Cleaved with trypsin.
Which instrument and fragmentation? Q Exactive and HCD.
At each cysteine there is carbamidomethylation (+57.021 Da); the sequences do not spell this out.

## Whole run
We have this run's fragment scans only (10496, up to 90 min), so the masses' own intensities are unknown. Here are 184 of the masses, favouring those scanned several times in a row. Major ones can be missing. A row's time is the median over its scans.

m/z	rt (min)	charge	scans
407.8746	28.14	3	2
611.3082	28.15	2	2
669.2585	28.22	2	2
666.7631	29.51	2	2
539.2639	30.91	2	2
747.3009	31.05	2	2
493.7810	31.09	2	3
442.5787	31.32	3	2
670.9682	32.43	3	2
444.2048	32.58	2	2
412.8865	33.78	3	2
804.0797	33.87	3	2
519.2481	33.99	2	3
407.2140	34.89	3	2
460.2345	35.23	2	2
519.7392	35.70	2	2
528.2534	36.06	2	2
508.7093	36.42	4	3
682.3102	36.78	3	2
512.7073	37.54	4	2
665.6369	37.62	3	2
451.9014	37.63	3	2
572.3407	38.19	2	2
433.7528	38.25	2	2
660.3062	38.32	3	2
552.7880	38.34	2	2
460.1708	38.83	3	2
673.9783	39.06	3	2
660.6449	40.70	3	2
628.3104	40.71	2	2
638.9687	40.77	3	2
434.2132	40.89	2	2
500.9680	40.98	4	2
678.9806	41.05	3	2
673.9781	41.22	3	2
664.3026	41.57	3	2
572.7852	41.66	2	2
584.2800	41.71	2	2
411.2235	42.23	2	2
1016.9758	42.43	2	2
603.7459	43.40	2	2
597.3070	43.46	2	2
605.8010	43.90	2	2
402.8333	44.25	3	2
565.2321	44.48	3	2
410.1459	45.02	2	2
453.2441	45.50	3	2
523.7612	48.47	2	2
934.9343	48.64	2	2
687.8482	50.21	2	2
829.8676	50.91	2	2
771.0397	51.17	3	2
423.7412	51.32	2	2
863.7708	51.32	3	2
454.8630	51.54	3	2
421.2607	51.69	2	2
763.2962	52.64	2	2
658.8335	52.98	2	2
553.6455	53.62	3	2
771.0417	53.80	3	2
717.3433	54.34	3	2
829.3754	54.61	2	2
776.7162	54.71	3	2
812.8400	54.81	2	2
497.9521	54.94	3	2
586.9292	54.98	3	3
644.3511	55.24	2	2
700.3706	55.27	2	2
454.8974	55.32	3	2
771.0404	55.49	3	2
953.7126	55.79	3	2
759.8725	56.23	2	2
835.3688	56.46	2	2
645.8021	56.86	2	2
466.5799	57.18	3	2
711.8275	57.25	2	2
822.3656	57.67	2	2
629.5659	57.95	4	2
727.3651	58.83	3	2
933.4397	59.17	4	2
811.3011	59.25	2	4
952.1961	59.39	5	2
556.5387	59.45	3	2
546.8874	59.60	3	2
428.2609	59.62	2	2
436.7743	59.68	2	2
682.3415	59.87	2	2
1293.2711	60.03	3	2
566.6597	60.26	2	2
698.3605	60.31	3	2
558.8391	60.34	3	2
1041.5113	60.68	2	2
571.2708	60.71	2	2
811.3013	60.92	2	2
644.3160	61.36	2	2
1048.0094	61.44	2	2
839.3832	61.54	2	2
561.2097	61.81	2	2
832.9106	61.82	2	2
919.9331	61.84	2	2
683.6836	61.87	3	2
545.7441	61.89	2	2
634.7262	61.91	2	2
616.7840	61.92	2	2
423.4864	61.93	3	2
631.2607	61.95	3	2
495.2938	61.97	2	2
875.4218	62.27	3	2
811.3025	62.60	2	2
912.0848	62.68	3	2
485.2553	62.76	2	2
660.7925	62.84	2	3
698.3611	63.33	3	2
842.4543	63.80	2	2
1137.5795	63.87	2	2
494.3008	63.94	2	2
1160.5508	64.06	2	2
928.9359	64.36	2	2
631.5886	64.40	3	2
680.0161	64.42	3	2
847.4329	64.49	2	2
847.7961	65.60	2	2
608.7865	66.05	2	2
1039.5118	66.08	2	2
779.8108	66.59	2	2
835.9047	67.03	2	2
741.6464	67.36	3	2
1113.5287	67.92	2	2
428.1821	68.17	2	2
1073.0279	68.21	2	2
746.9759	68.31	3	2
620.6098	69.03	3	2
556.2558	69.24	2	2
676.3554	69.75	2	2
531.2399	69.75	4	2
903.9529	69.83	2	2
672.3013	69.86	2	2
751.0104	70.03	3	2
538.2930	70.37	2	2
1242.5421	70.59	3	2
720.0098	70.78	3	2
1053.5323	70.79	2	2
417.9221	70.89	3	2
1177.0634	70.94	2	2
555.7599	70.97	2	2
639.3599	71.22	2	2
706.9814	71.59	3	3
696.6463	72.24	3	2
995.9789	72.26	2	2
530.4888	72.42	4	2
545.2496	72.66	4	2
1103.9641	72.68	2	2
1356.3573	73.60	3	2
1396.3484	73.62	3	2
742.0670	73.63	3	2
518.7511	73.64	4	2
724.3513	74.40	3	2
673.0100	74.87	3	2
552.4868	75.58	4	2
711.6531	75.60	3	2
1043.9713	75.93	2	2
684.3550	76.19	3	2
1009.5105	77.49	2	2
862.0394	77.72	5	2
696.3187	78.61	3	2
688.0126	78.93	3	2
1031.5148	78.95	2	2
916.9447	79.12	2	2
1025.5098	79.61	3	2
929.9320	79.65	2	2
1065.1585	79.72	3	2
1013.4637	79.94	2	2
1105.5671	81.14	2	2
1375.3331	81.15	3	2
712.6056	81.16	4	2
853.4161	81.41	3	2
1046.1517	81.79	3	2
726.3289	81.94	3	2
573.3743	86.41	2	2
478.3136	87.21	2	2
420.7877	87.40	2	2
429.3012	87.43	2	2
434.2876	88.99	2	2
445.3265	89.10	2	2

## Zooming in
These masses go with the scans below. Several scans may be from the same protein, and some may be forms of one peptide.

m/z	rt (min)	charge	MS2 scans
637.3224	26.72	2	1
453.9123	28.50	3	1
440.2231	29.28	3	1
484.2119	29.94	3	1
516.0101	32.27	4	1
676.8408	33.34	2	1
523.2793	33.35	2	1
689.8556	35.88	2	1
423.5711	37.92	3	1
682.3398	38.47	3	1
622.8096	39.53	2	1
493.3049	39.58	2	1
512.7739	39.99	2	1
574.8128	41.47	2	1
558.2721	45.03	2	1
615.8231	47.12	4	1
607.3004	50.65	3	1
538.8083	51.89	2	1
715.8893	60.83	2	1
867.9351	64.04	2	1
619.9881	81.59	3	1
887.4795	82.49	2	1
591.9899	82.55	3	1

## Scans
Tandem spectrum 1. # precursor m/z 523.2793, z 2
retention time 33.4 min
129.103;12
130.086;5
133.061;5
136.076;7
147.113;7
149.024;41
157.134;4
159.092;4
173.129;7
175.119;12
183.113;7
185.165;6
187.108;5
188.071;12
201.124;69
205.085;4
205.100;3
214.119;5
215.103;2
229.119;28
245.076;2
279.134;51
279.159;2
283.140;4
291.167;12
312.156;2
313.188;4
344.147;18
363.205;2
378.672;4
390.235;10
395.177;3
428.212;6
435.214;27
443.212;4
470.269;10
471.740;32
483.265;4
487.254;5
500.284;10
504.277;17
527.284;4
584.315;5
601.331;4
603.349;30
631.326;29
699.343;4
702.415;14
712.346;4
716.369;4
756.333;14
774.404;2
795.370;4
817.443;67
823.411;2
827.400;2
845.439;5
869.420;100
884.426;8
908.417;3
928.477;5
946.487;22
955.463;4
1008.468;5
Fragment matches: 147.113 y1, 291.167 y3, 390.235 y4, 504.277 y5, 603.349 y6, 702.415 y7, 817.443 y8, 946.487 y9, 229.119 b2, 344.147 b3, 443.212 b4, 129.103 y1-H2O, 130.086 y1-NH3, 487.254 y5-NH3, 928.477 y9-H2O, 201.124 a2, 313.188 internal VVN, 428.212 internal DVVN
Proposed sequence: VEDVVNVGSK
Confidence: confident, 99%

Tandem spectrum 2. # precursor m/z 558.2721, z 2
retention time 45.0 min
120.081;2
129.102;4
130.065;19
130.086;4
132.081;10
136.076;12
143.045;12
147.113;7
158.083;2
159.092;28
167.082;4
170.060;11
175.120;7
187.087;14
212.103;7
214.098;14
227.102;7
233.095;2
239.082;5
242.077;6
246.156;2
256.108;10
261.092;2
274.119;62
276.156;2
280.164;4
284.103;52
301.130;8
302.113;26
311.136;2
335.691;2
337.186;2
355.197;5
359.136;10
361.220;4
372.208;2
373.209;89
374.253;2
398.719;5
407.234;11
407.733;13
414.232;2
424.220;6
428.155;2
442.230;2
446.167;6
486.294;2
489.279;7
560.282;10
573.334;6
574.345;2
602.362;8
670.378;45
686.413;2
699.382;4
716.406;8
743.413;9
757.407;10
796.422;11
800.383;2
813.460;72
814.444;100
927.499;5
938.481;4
Fragment matches: 147.113 y1, 276.156 y2, 373.209 y3, 486.294 y4, 670.378 y6, 335.691 y6^2, 757.407 y7, 302.113 b2, 359.136 b3, 446.167 b4, 129.102 y1-H2O, 130.086 y1-NH3, 355.197 y3-H2O, 796.422 y8-H2O, 398.719 y8-H2O^2, 284.103 b2-H2O, 428.155 b4-H2O, 274.119 a2, 227.102 internal PE, 159.092 imm. W
Proposed sequence: DWGSPSIPEK
Confidence: confident, 99%
Looks chimeric with: WNPNIQSVR [z=2] - 175.120 y1, 301.130 b2, 361.220 y3, 489.279 y4, 602.362 y5, 716.406 y6, 813.460 y7, 927.499 y8

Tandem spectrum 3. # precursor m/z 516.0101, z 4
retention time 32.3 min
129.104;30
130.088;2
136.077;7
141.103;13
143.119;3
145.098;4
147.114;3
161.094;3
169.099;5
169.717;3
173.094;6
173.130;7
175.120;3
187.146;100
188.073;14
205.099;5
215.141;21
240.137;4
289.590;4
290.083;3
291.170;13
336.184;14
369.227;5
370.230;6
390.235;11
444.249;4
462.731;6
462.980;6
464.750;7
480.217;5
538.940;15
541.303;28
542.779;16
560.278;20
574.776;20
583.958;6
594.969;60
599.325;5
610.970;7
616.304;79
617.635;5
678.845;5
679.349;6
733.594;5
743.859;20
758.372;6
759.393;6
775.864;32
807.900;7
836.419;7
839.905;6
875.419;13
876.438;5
Fragment matches: 147.114 y1, 291.170 y3, 390.235 y4, 574.776 y10^2, 775.864 y13^2, 839.905 y14^2, 560.278 y14^3, 875.419 y15^2, 583.958 y15^3, 616.304 y16^3, 215.141 b2, 336.184 b6^2, 836.419 b14^2, 129.104 y1-H2O, 130.088 y1-NH3, 542.779 y10-CH4SO^2, 743.859 y13-CH4SO^2, 187.146 a2, 141.103 internal PA-CO, 169.099 internal PA, 290.083 internal CE
Proposed sequence: TLPAKCELPM[Oxidation]RDNEVGSK
Confidence: likely, 70%
Alternatives: TLPAKCELP[Oxidation]MRDNEVGSK (unlikely, 5%); something else (unlikely, 25%)
Same sequence; the site is what is uncertain.

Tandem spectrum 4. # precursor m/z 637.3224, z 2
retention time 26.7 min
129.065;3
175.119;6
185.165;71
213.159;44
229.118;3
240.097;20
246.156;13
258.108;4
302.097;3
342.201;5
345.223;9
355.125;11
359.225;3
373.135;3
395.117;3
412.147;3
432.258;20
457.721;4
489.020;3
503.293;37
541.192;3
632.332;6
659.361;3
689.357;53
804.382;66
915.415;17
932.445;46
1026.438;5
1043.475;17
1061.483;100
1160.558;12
Fragment matches: 175.119 y1, 246.156 y2, 345.223 y3, 432.258 y4, 503.293 y5, 632.332 y6, 689.357 y7, 804.382 y8, 932.445 y9, 1061.483 y10, 1160.558 y11, 213.159 b2, 342.201 b3, 915.415 y9-NH3, 457.721 y9-H2O^2, 1043.475 y10-H2O, 185.165 a2, 229.118 internal VE, 240.097 internal EQ-H2O, 258.108 internal EQ, 302.097 internal DGE, 355.125 internal EQD-H2O, 373.135 internal EQD
Proposed sequence: IVEQDGEASVAR
Confidence: confident, 99%

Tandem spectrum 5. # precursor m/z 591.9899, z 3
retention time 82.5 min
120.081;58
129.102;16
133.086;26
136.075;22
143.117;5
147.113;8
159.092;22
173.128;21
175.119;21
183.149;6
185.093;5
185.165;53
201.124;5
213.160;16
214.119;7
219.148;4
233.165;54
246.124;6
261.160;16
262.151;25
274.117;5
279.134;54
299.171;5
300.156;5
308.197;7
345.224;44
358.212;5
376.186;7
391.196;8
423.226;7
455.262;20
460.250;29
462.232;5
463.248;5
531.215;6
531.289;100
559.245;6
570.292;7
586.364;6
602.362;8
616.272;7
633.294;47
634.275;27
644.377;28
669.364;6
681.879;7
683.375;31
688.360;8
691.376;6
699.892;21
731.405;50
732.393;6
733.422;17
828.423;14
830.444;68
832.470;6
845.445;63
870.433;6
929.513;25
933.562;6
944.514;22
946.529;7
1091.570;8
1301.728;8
Fragment matches: 175.119 y1, 345.224 y3, 460.250 y4, 531.289 y5, 644.377 y6, 731.405 y7, 845.445 y8, 423.226 y8^2, 944.514 y9, 1301.728 y12, 699.892 y13^2, 261.160 b2, 376.186 b3, 570.292 b5, 683.375 b6, 830.444 b7, 929.513 b8, 828.423 y8-NH3, 691.376 y13-NH3^2, 233.165 a2, 173.128 internal SL-CO, 201.124 internal SL, 214.119 internal VN, 300.156 internal LAD, 308.197 internal PPL, 358.212 internal PLF, 455.262 internal PPLF, 120.081 imm. F
Proposed sequence: FIDPPLFVNSLADAVR
Confidence: confident, 99%

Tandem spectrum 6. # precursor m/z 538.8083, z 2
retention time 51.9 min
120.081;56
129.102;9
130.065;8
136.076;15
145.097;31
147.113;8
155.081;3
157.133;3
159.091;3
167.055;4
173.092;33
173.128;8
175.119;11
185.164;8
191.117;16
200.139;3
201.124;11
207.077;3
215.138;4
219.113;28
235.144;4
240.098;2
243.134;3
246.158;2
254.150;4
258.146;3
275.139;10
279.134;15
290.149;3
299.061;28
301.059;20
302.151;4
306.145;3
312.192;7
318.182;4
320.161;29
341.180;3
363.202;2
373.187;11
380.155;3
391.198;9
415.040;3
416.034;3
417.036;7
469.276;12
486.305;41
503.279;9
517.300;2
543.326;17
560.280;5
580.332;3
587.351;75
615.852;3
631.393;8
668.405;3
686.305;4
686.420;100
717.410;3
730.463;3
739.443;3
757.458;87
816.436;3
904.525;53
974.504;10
Fragment matches: 175.119 y1, 486.305 y4, 587.351 y5, 686.420 y6, 757.458 y7, 904.525 y8, 173.092 b2, 320.161 b3, 391.198 b4, 469.276 y4-NH3, 668.405 y6-H2O, 739.443 y7-H2O, 155.081 b2-H2O, 302.151 b3-H2O, 373.187 b4-H2O, 145.097 a2, 363.202 a4, 173.128 internal VT-CO, 191.117 internal AF-CO, 201.124 internal VT, 215.138 internal TL, 219.113 internal AF, 290.149 internal AFA, 312.192 internal PTL, 318.182 internal FAV, 120.081 imm. F
Proposed sequence: TAFAVTPTLR
Confidence: confident, 99%

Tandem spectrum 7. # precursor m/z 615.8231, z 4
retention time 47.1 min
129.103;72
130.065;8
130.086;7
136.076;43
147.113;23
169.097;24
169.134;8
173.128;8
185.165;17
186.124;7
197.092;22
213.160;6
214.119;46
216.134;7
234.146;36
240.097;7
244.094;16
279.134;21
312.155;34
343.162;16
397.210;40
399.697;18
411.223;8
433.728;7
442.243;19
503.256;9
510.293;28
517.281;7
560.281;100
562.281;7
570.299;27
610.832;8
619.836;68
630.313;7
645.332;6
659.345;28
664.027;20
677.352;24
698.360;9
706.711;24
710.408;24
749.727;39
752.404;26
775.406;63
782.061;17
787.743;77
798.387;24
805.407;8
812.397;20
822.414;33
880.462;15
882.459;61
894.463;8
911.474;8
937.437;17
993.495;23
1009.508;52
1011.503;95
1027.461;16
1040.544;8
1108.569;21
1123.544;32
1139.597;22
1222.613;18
Fragment matches: 147.113 y1, 234.146 y2, 397.210 y3, 510.293 y4, 710.408 y6, 882.459 y8, 1011.503 y9, 1139.597 y10, 570.299 y10^2, 619.836 y11^2, 677.352 y12^2, 775.406 y14^2, 517.281 y14^3, 664.027 y18^3, 706.711 y19^3, 749.727 y20^3, 787.743 y21^3, 214.119 b2, 343.162 b3, 798.387 b7, 399.697 b7^2, 911.474 b8, 1222.613 b11, 129.103 y1-H2O, 130.086 y1-NH3, 216.134 y2-H2O, 993.495 y9-H2O, 610.832 y11-H2O^2, 197.092 b2-NH3, 186.124 a2, 185.165 internal VI-CO, 213.160 internal VI, 244.094 internal NE, 312.155 internal PVD, 411.223 internal PVDV, 136.076 imm. Y
Proposed sequence: VNEQGNRIPVDVKEGDTVIYSK
Confidence: confident, 99%

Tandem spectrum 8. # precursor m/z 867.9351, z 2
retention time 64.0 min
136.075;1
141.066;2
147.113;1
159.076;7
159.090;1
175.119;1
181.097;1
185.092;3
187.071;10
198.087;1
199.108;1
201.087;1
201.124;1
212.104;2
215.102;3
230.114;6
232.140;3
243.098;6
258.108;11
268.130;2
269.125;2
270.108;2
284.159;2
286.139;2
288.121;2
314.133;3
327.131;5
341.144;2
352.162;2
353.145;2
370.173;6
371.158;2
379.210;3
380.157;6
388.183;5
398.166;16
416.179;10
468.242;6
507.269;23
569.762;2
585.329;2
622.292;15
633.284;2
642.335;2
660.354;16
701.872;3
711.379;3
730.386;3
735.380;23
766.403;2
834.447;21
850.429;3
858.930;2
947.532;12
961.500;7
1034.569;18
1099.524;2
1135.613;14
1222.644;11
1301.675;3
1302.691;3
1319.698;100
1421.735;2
Fragment matches: 175.119 y1, 232.140 y2, 379.210 y3, 507.269 y4, 622.292 y5, 735.380 y6, 834.447 y7, 947.532 y8, 1034.569 y9, 1135.613 y10, 1222.644 y11, 1319.698 y12, 660.354 y12^2, 187.071 b2, 258.108 b3, 416.179 b5, 1301.675 y12-H2O, 701.872 y13-H2O^2, 730.386 y14-H2O^2, 398.166 b5-H2O, 159.076 a2, 230.114 a3, 388.183 a5, 858.930 p-H2O^2, 181.097 internal TP-H2O, 185.092 internal PS, 199.108 internal TP, 201.087 internal EA, 201.124 internal SL, 268.130 internal TPS-H2O, 286.139 internal TPS, 585.329 internal PSTSLV
Proposed sequence: GEAGTPSTSLVLDQFGR
Confidence: confident, 99%

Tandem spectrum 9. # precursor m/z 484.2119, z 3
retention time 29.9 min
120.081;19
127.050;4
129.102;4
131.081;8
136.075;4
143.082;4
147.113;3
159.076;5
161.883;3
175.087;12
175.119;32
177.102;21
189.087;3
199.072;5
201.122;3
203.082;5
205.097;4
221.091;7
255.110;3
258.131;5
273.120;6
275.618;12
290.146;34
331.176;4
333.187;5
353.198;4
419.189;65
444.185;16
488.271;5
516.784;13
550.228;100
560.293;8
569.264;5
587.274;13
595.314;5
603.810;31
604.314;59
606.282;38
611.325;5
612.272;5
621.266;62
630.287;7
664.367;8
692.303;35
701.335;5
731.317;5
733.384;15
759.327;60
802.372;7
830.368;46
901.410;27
Fragment matches: 175.119 y1, 290.146 y2, 419.189 y3, 550.228 y4, 275.618 y4^2, 621.266 y5, 692.303 y6, 444.185 b4, 630.287 b6, 759.327 b7, 830.368 b8, 273.120 y2-NH3, 612.272 b6-H2O, 802.372 a8, 143.082 internal AA
Proposed sequence: GDDRVSEAAMEDR
Confidence: confident, 99%

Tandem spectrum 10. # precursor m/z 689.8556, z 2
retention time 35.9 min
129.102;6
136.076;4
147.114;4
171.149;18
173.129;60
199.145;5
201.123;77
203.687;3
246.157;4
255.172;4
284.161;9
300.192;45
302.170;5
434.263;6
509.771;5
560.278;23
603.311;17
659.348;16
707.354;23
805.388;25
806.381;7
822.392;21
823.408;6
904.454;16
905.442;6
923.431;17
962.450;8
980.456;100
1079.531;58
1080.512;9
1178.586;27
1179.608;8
Fragment matches: 147.114 y1, 434.263 y4, 707.354 y7, 822.392 y8, 923.431 y9, 980.456 y10, 1079.531 y11, 1178.586 y12, 201.123 b2, 300.192 b3, 129.102 y1-H2O, 962.450 y10-H2O, 173.129 a2, 171.149 internal VV-CO, 199.145 internal VV
Proposed sequence: TVVVGTDGSESSLK
Confidence: confident, 99%

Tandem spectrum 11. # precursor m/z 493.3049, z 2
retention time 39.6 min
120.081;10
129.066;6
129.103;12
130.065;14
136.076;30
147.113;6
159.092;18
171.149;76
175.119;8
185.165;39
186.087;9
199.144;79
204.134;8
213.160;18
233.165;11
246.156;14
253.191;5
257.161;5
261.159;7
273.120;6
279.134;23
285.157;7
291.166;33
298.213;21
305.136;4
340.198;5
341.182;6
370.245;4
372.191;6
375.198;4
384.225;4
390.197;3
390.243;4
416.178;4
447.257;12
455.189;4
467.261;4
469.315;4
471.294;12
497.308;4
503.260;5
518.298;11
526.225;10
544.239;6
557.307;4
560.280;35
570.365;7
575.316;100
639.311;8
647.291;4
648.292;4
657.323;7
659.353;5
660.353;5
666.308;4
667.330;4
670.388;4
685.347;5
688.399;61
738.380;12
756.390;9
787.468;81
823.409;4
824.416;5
Fragment matches: 147.113 y1, 204.134 y2, 291.166 y3, 447.257 y5, 518.298 y6, 575.316 y7, 688.399 y8, 787.468 y9, 199.144 b2, 298.213 b3, 129.103 y1-H2O, 557.307 y7-H2O, 670.388 y8-H2O, 171.149 a2, 129.066 internal GA, 185.165 internal VI-CO, 186.087 internal GAG, 213.160 internal VI, 285.157 internal GAGV
Proposed sequence: VVVIGAGVSGK
Confidence: confident, 99%

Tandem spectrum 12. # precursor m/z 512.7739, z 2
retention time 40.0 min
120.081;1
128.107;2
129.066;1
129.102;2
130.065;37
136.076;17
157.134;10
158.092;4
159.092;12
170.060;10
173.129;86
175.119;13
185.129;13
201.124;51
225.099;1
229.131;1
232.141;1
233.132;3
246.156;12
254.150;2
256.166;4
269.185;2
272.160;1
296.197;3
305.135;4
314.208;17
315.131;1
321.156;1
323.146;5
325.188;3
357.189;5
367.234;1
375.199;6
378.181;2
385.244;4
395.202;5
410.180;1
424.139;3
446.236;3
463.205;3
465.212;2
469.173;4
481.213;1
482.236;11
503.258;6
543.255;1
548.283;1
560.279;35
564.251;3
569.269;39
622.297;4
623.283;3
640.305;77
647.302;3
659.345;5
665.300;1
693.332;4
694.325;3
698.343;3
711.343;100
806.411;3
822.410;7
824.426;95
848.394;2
Fragment matches: 175.119 y1, 395.202 y3, 482.236 y4, 569.269 y5, 640.305 y6, 711.343 y7, 824.426 y8, 201.124 b2, 314.208 b3, 385.244 b4, 158.092 y1-NH3, 321.156 y2-NH3, 378.181 y3-NH3, 465.212 y4-NH3, 622.297 y6-H2O, 623.283 y6-NH3, 693.332 y7-H2O, 806.411 y8-H2O, 296.197 b3-H2O, 367.234 b4-H2O, 173.129 a2, 157.134 internal LA-CO, 185.129 internal LA, 256.166 internal LAA, 136.076 imm. Y
Proposed sequence: SILAASSGYR
Confidence: confident, 99%

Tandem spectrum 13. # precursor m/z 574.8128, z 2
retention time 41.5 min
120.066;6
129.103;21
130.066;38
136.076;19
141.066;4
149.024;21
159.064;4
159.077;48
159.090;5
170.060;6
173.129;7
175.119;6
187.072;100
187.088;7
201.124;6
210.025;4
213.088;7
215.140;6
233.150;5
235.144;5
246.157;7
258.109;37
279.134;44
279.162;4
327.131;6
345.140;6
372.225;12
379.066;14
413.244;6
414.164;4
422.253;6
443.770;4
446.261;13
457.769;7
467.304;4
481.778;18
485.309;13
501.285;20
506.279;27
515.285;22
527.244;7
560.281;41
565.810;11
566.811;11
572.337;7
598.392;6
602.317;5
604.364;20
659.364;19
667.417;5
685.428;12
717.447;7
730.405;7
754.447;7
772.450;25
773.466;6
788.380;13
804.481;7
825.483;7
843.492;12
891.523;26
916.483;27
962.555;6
Fragment matches: 120.066 y1, 233.150 y2, 604.364 y5, 717.447 y6, 804.481 y7, 891.523 y8, 446.261 y8^2, 962.555 y9, 481.778 y9^2, 187.072 b2, 258.109 b3, 345.140 b4, 788.380 b8, 916.483 b9, 515.285 b10^2, 215.140 y2-H2O, 327.131 b4-H2O, 414.164 b5-H2O, 527.244 b6-H2O, 506.279 b10-H2O^2, 159.077 a2, 565.810 p-H2O^2, 173.129 internal SI-CO, 201.124 internal SI, 372.225 internal KDK, 485.309 internal IKDK
Proposed sequence: DAASSIKDKLT
Confidence: confident, 99%

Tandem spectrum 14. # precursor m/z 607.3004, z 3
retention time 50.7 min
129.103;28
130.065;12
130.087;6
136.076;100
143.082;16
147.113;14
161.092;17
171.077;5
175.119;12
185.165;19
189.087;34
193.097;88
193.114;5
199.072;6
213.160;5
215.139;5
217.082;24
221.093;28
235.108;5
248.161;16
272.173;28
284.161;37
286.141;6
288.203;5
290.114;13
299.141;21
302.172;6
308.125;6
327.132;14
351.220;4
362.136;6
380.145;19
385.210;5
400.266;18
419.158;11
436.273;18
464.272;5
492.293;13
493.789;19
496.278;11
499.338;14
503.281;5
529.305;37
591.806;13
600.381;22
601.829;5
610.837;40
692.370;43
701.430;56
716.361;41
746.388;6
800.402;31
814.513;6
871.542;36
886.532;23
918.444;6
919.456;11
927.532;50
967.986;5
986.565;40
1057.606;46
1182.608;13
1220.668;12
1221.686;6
Fragment matches: 175.119 y1, 272.173 y2, 400.266 y3, 499.338 y4, 600.381 y5, 701.430 y6, 351.220 y6^2, 814.513 y7, 871.542 y8, 436.273 y8^2, 986.565 y9, 493.789 y9^2, 1057.606 y10, 529.305 y10^2, 1220.668 y11, 610.837 y11^2, 692.370 y12^2, 800.402 y14^2, 221.093 b2, 308.125 b3, 601.829 y11-H2O^2, 290.114 b3-H2O, 419.158 b4-H2O, 193.097 a2, 189.087 internal SE-CO, 199.072 internal SE-H2O, 215.139 internal LT, 217.082 internal SE, 235.108 internal YA, 284.161 internal TTV-H2O, 286.141 internal DGL, 299.141 internal YY-CO, 302.172 internal TTV, 327.132 internal YY, 362.136 internal YSE-H2O, 380.145 internal YSE, 136.076 imm. Y
Proposed sequence: GYSEYYADGLTTVKPR
Confidence: confident, 99%

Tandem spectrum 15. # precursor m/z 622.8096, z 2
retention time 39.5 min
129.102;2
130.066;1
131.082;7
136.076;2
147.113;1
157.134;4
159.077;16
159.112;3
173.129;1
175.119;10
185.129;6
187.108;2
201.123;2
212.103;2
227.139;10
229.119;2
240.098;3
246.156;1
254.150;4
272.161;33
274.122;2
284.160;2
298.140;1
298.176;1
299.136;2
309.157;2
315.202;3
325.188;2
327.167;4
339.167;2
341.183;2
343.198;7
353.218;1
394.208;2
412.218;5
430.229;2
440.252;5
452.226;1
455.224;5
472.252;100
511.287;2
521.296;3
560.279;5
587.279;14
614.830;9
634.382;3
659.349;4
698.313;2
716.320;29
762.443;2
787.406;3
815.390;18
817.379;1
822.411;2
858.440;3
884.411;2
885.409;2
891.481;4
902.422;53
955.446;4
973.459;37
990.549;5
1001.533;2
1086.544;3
Fragment matches: 175.119 y1, 472.252 y4, 587.279 y5, 716.320 y6, 815.390 y7, 902.422 y8, 973.459 y9, 1086.544 y10, 159.077 b2, 272.161 b3, 343.198 b4, 430.229 b5, 455.224 y4-NH3, 698.313 y6-H2O, 884.411 y8-H2O, 955.446 y9-H2O, 254.150 b3-H2O, 325.188 b4-H2O, 412.218 b5-H2O, 511.287 b6-H2O, 131.082 a2, 315.202 a4, 157.134 internal AL-CO, 159.112 internal SV-CO, 185.129 internal AL, 187.108 internal SV, 201.123 internal VE-CO, 229.119 internal VE, 298.140 internal PAE, 885.409 y8-H2O M+1
Proposed sequence: SALASVEDPAER
Confidence: confident, 99%

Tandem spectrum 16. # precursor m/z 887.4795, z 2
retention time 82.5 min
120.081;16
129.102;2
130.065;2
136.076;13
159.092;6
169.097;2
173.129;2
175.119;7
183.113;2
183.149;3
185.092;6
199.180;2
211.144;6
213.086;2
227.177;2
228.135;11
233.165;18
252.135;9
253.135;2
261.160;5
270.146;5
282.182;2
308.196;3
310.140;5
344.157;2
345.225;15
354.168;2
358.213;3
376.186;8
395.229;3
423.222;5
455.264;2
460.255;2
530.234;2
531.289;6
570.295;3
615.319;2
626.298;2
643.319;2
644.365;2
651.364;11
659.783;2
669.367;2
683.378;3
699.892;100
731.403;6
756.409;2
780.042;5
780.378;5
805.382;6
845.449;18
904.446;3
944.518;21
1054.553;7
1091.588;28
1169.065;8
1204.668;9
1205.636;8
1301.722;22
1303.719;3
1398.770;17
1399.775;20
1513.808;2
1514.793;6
Same neutral mass as scan 5, at another charge and at about the same time. Shared peaks include scan 5's y3, y4, y5, y7, y8, y9, y12 and y13^2.
Fragment matches: 175.119 y1, 345.225 y3, 460.255 y4, 531.289 y5, 731.403 y7, 845.449 y8, 944.518 y9, 1091.588 y10, 1204.668 y11, 1301.722 y12, 651.364 y12^2, 1398.770 y13, 699.892 y13^2, 1513.808 y14, 261.160 b2, 376.186 b3, 570.295 b5, 683.378 b6, 233.165 a2, 183.149 internal PL-CO, 185.092 internal DP-CO, 211.144 internal PL, 213.086 internal DP, 308.196 internal PPL, 310.140 internal DPP, 358.213 internal PLF, 423.222 internal IDPP, 455.264 internal PPLF, 120.081 imm. F, 1399.775 y13 M+1
Proposed sequence: FIDPPLFVNSLADAVR
Confidence: confident, 99%

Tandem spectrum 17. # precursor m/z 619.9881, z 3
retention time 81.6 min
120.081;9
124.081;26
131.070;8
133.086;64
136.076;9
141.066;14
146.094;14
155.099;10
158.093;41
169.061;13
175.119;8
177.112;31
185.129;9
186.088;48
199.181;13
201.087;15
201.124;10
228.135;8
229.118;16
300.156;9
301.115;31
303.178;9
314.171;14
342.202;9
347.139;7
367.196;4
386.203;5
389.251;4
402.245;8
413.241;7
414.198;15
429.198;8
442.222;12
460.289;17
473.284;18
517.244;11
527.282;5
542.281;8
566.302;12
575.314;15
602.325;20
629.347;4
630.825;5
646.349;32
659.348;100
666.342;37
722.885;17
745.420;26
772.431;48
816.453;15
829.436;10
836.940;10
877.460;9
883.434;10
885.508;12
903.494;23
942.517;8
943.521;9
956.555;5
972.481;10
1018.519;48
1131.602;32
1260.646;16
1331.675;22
Fragment matches: 389.251 y3, 460.289 y4, 575.314 y5, 646.349 y6, 745.420 y7, 816.453 y8, 903.494 y9, 1018.519 y10, 1131.602 y11, 566.302 y11^2, 1260.646 y12, 630.825 y12^2, 1331.675 y13, 666.342 y13^2, 722.885 y14^2, 836.940 y16^2, 186.088 b2, 301.115 b3, 414.198 b4, 527.282 b5, 169.061 b2-NH3, 158.093 a2, 386.203 a4, 185.129 internal IA, 201.087 internal AE, 201.124 internal DL-CO, 229.118 internal DL, 300.156 internal ADL, 314.171 internal IAE, 342.202 internal DLI, 413.241 internal ADLI, 429.198 internal AEID
Proposed sequence: NADLIAEIDSAVADANKK
Confidence: confident, 99%

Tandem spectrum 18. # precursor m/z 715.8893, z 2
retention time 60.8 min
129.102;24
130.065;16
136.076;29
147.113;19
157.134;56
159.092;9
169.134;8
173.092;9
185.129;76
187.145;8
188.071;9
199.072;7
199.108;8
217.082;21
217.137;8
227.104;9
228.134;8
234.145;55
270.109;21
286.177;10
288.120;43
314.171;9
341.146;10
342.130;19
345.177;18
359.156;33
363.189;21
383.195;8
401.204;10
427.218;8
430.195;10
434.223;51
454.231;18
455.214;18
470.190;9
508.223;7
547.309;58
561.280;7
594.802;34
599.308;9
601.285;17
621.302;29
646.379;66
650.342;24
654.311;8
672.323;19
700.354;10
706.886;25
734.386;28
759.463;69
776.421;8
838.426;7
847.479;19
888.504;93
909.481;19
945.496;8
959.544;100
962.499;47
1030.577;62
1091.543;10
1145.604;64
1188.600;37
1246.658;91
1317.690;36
Fragment matches: 147.113 y1, 234.145 y2, 363.189 y3, 434.223 y4, 547.309 y5, 646.379 y6, 759.463 y7, 888.504 y8, 959.544 y9, 1030.577 y10, 1145.604 y11, 1246.658 y12, 1317.690 y13, 185.129 b2, 286.177 b3, 401.204 b4, 672.323 b7, 129.102 y1-H2O, 345.177 y3-H2O, 650.342 y13-H2O^2, 383.195 b4-H2O, 454.231 b5-H2O, 654.311 b7-H2O, 157.134 a2, 706.886 p-H2O^2, 173.092 internal AT, 199.072 internal TD-H2O, 217.082 internal TD, 270.109 internal ATD-H2O, 288.120 internal ATD, 314.171 internal AEL, 359.156 internal ATDA
Proposed sequence: IATDAAELVLAESK
Confidence: confident, 99%

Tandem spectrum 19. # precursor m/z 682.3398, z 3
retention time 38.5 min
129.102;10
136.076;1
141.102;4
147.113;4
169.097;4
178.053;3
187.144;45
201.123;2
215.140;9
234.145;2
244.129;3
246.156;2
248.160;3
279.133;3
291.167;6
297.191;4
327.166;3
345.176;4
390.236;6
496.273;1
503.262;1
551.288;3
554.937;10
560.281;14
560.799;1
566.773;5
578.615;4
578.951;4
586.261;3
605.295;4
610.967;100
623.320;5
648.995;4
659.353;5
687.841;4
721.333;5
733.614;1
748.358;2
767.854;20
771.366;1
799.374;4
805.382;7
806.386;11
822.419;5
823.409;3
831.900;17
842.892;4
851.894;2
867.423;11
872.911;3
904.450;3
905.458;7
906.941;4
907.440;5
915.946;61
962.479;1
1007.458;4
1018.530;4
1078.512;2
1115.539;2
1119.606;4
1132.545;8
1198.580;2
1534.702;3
Fragment matches: 147.113 y1, 234.145 y2, 291.167 y3, 390.236 y4, 904.450 y8, 1132.545 y10, 566.773 y10^2, 623.320 y11^2, 687.841 y12^2, 1534.702 y13, 767.854 y13^2, 831.900 y14^2, 867.423 y15^2, 578.615 y15^3, 915.946 y16^2, 610.967 y16^3, 215.140 b2, 129.102 y1-H2O, 906.941 y16-H2O^2, 907.440 y16-NH3^2, 187.144 a2, 141.102 internal PA-CO, 169.097 internal PA, 244.129 internal VGS, 297.191 internal PAK, 578.951 y15^3 M+1
Proposed sequence: TLPAKCELPMRDNEVGSK
Confidence: probable, 90%

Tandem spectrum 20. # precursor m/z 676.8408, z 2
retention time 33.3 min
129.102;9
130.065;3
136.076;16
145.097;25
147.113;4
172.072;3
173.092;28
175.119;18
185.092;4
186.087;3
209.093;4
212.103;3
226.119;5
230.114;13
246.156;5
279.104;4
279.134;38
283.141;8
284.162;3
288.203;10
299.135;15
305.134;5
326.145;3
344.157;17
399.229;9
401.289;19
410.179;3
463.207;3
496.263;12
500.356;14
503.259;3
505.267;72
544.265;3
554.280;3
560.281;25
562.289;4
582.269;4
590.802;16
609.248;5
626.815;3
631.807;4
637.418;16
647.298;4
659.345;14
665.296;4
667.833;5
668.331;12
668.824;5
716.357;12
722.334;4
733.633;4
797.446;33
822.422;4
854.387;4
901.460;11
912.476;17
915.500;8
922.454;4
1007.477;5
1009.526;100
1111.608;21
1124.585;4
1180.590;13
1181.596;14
Fragment matches: 175.119 y1, 288.203 y2, 401.289 y3, 500.356 y4, 637.418 y5, 797.446 y6, 399.229 y6^2, 912.476 y7, 1009.526 y8, 505.267 y8^2, 562.289 y9^2, 1180.590 y10, 590.802 y10^2, 173.092 b2, 230.114 b3, 344.157 b4, 496.263 y8-H2O^2, 212.103 b3-H2O, 326.145 b4-H2O, 145.097 a2, 667.833 p-H2O^2, 668.331 p-NH3^2, 172.072 internal GN, 609.248 internal PDCHV, 722.334 internal PDCHVI, 1181.596 y10 M+1
Proposed sequence: TAGNPDCHVILR
Confidence: confident, 99%

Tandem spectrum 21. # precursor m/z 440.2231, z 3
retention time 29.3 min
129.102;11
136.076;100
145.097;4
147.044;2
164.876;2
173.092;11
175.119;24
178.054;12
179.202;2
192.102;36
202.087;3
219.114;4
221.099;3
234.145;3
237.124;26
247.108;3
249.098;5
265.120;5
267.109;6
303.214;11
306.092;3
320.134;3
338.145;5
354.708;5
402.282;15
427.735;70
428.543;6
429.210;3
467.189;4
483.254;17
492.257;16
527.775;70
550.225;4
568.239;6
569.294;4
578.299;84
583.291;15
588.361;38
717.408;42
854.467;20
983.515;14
Fragment matches: 175.119 y1, 303.214 y2, 402.282 y3, 588.361 y4, 717.408 y5, 854.467 y6, 427.735 y6^2, 983.515 y7, 492.257 y7^2, 527.775 y8^2, 578.299 y9^2, 265.120 b2, 483.254 y7-H2O^2, 569.294 y9-H2O^2, 247.108 b2-H2O, 237.124 a2, 145.097 internal TA-CO, 173.092 internal TA, 249.098 internal EH-H2O, 267.109 internal EH, 320.134 internal AEH-H2O, 338.145 internal AEH, 467.189 internal AEHE, 136.076 imm. Y
Proposed sequence: YTAEHEWVKR
Confidence: confident, 99%

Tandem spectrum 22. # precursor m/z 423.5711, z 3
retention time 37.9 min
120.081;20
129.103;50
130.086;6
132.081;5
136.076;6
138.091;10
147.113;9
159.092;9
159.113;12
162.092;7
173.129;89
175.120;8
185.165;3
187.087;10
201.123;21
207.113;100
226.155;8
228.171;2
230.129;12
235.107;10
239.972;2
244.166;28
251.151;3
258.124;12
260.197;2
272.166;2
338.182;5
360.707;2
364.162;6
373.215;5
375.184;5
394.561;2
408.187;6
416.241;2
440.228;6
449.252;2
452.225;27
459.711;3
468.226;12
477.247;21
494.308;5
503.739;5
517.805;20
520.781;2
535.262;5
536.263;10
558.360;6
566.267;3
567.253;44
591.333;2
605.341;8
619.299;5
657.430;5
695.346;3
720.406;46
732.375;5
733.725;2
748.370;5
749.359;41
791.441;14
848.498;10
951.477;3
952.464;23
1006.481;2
Fragment matches: 147.113 y1, 244.166 y2, 494.308 y4, 720.406 y6, 360.707 y6^2, 848.498 y7, 517.805 y9^2, 591.333 y10^2, 394.561 y10^3, 235.107 b2, 129.103 y1-H2O, 130.086 y1-NH3, 226.155 y2-H2O, 605.341 y5-H2O, 416.241 y7-NH3^2, 207.113 a2, 364.162 internal PEH, 477.247 internal PEHL, 120.081 imm. F
Proposed sequence: SFSVKPEHLPK
Confidence: confident, 99%

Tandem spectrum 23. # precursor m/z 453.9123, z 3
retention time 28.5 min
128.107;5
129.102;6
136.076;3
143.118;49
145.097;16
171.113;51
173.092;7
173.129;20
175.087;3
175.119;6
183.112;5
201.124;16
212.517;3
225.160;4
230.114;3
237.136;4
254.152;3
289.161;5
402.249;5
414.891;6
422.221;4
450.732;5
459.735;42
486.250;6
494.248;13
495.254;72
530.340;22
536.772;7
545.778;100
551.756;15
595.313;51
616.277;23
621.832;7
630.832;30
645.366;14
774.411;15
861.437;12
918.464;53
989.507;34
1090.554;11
Fragment matches: 175.119 y1, 289.161 y2, 402.249 y3, 530.340 y4, 645.366 y5, 774.411 y6, 861.437 y7, 918.464 y8, 459.735 y8^2, 989.507 y9, 495.254 y9^2, 1090.554 y10, 545.778 y10^2, 595.313 y11^2, 630.832 y12^2, 171.113 b2, 422.221 y7-H2O^2, 450.732 y8-H2O^2, 486.250 y9-H2O^2, 536.772 y10-H2O^2, 621.832 y12-H2O^2, 143.118 a2, 145.097 internal TA-CO, 173.092 internal TA, 173.129 internal VT-CO, 183.112 internal VT-H2O, 201.124 internal VT, 230.114 internal TAG
Proposed sequence: VAVTAGSEDKLNR
Confidence: confident, 99%

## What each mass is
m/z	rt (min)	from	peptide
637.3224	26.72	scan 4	IVEQDGEASVAR
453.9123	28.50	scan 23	VAVTAGSEDKLNR
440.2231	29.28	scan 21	YTAEHEWVKR
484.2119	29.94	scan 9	GDDRVSEAAMEDR
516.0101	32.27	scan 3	TLPAKCELPM[Oxidation]RDNEVGSK (uncertain)
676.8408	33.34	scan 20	TAGNPDCHVILR
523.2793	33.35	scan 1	VEDVVNVGSK
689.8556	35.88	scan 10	TVVVGTDGSESSLK
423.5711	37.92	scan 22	SFSVKPEHLPK
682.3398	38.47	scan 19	TLPAKCELPMRDNEVGSK
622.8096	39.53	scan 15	SALASVEDPAER
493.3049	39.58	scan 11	VVVIGAGVSGK
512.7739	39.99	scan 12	SILAASSGYR
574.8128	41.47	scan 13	DAASSIKDKLT
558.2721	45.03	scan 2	DWGSPSIPEK
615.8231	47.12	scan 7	VNEQGNRIPVDVKEGDTVIYSK
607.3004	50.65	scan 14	GYSEYYADGLTTVKPR
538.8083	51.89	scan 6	TAFAVTPTLR
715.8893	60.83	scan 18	IATDAAELVLAESK
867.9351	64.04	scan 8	GEAGTPSTSLVLDQFGR
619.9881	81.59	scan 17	NADLIAEIDSAVADANKK
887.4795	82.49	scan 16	FIDPPLFVNSLADAVR
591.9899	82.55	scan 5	FIDPPLFVNSLADAVR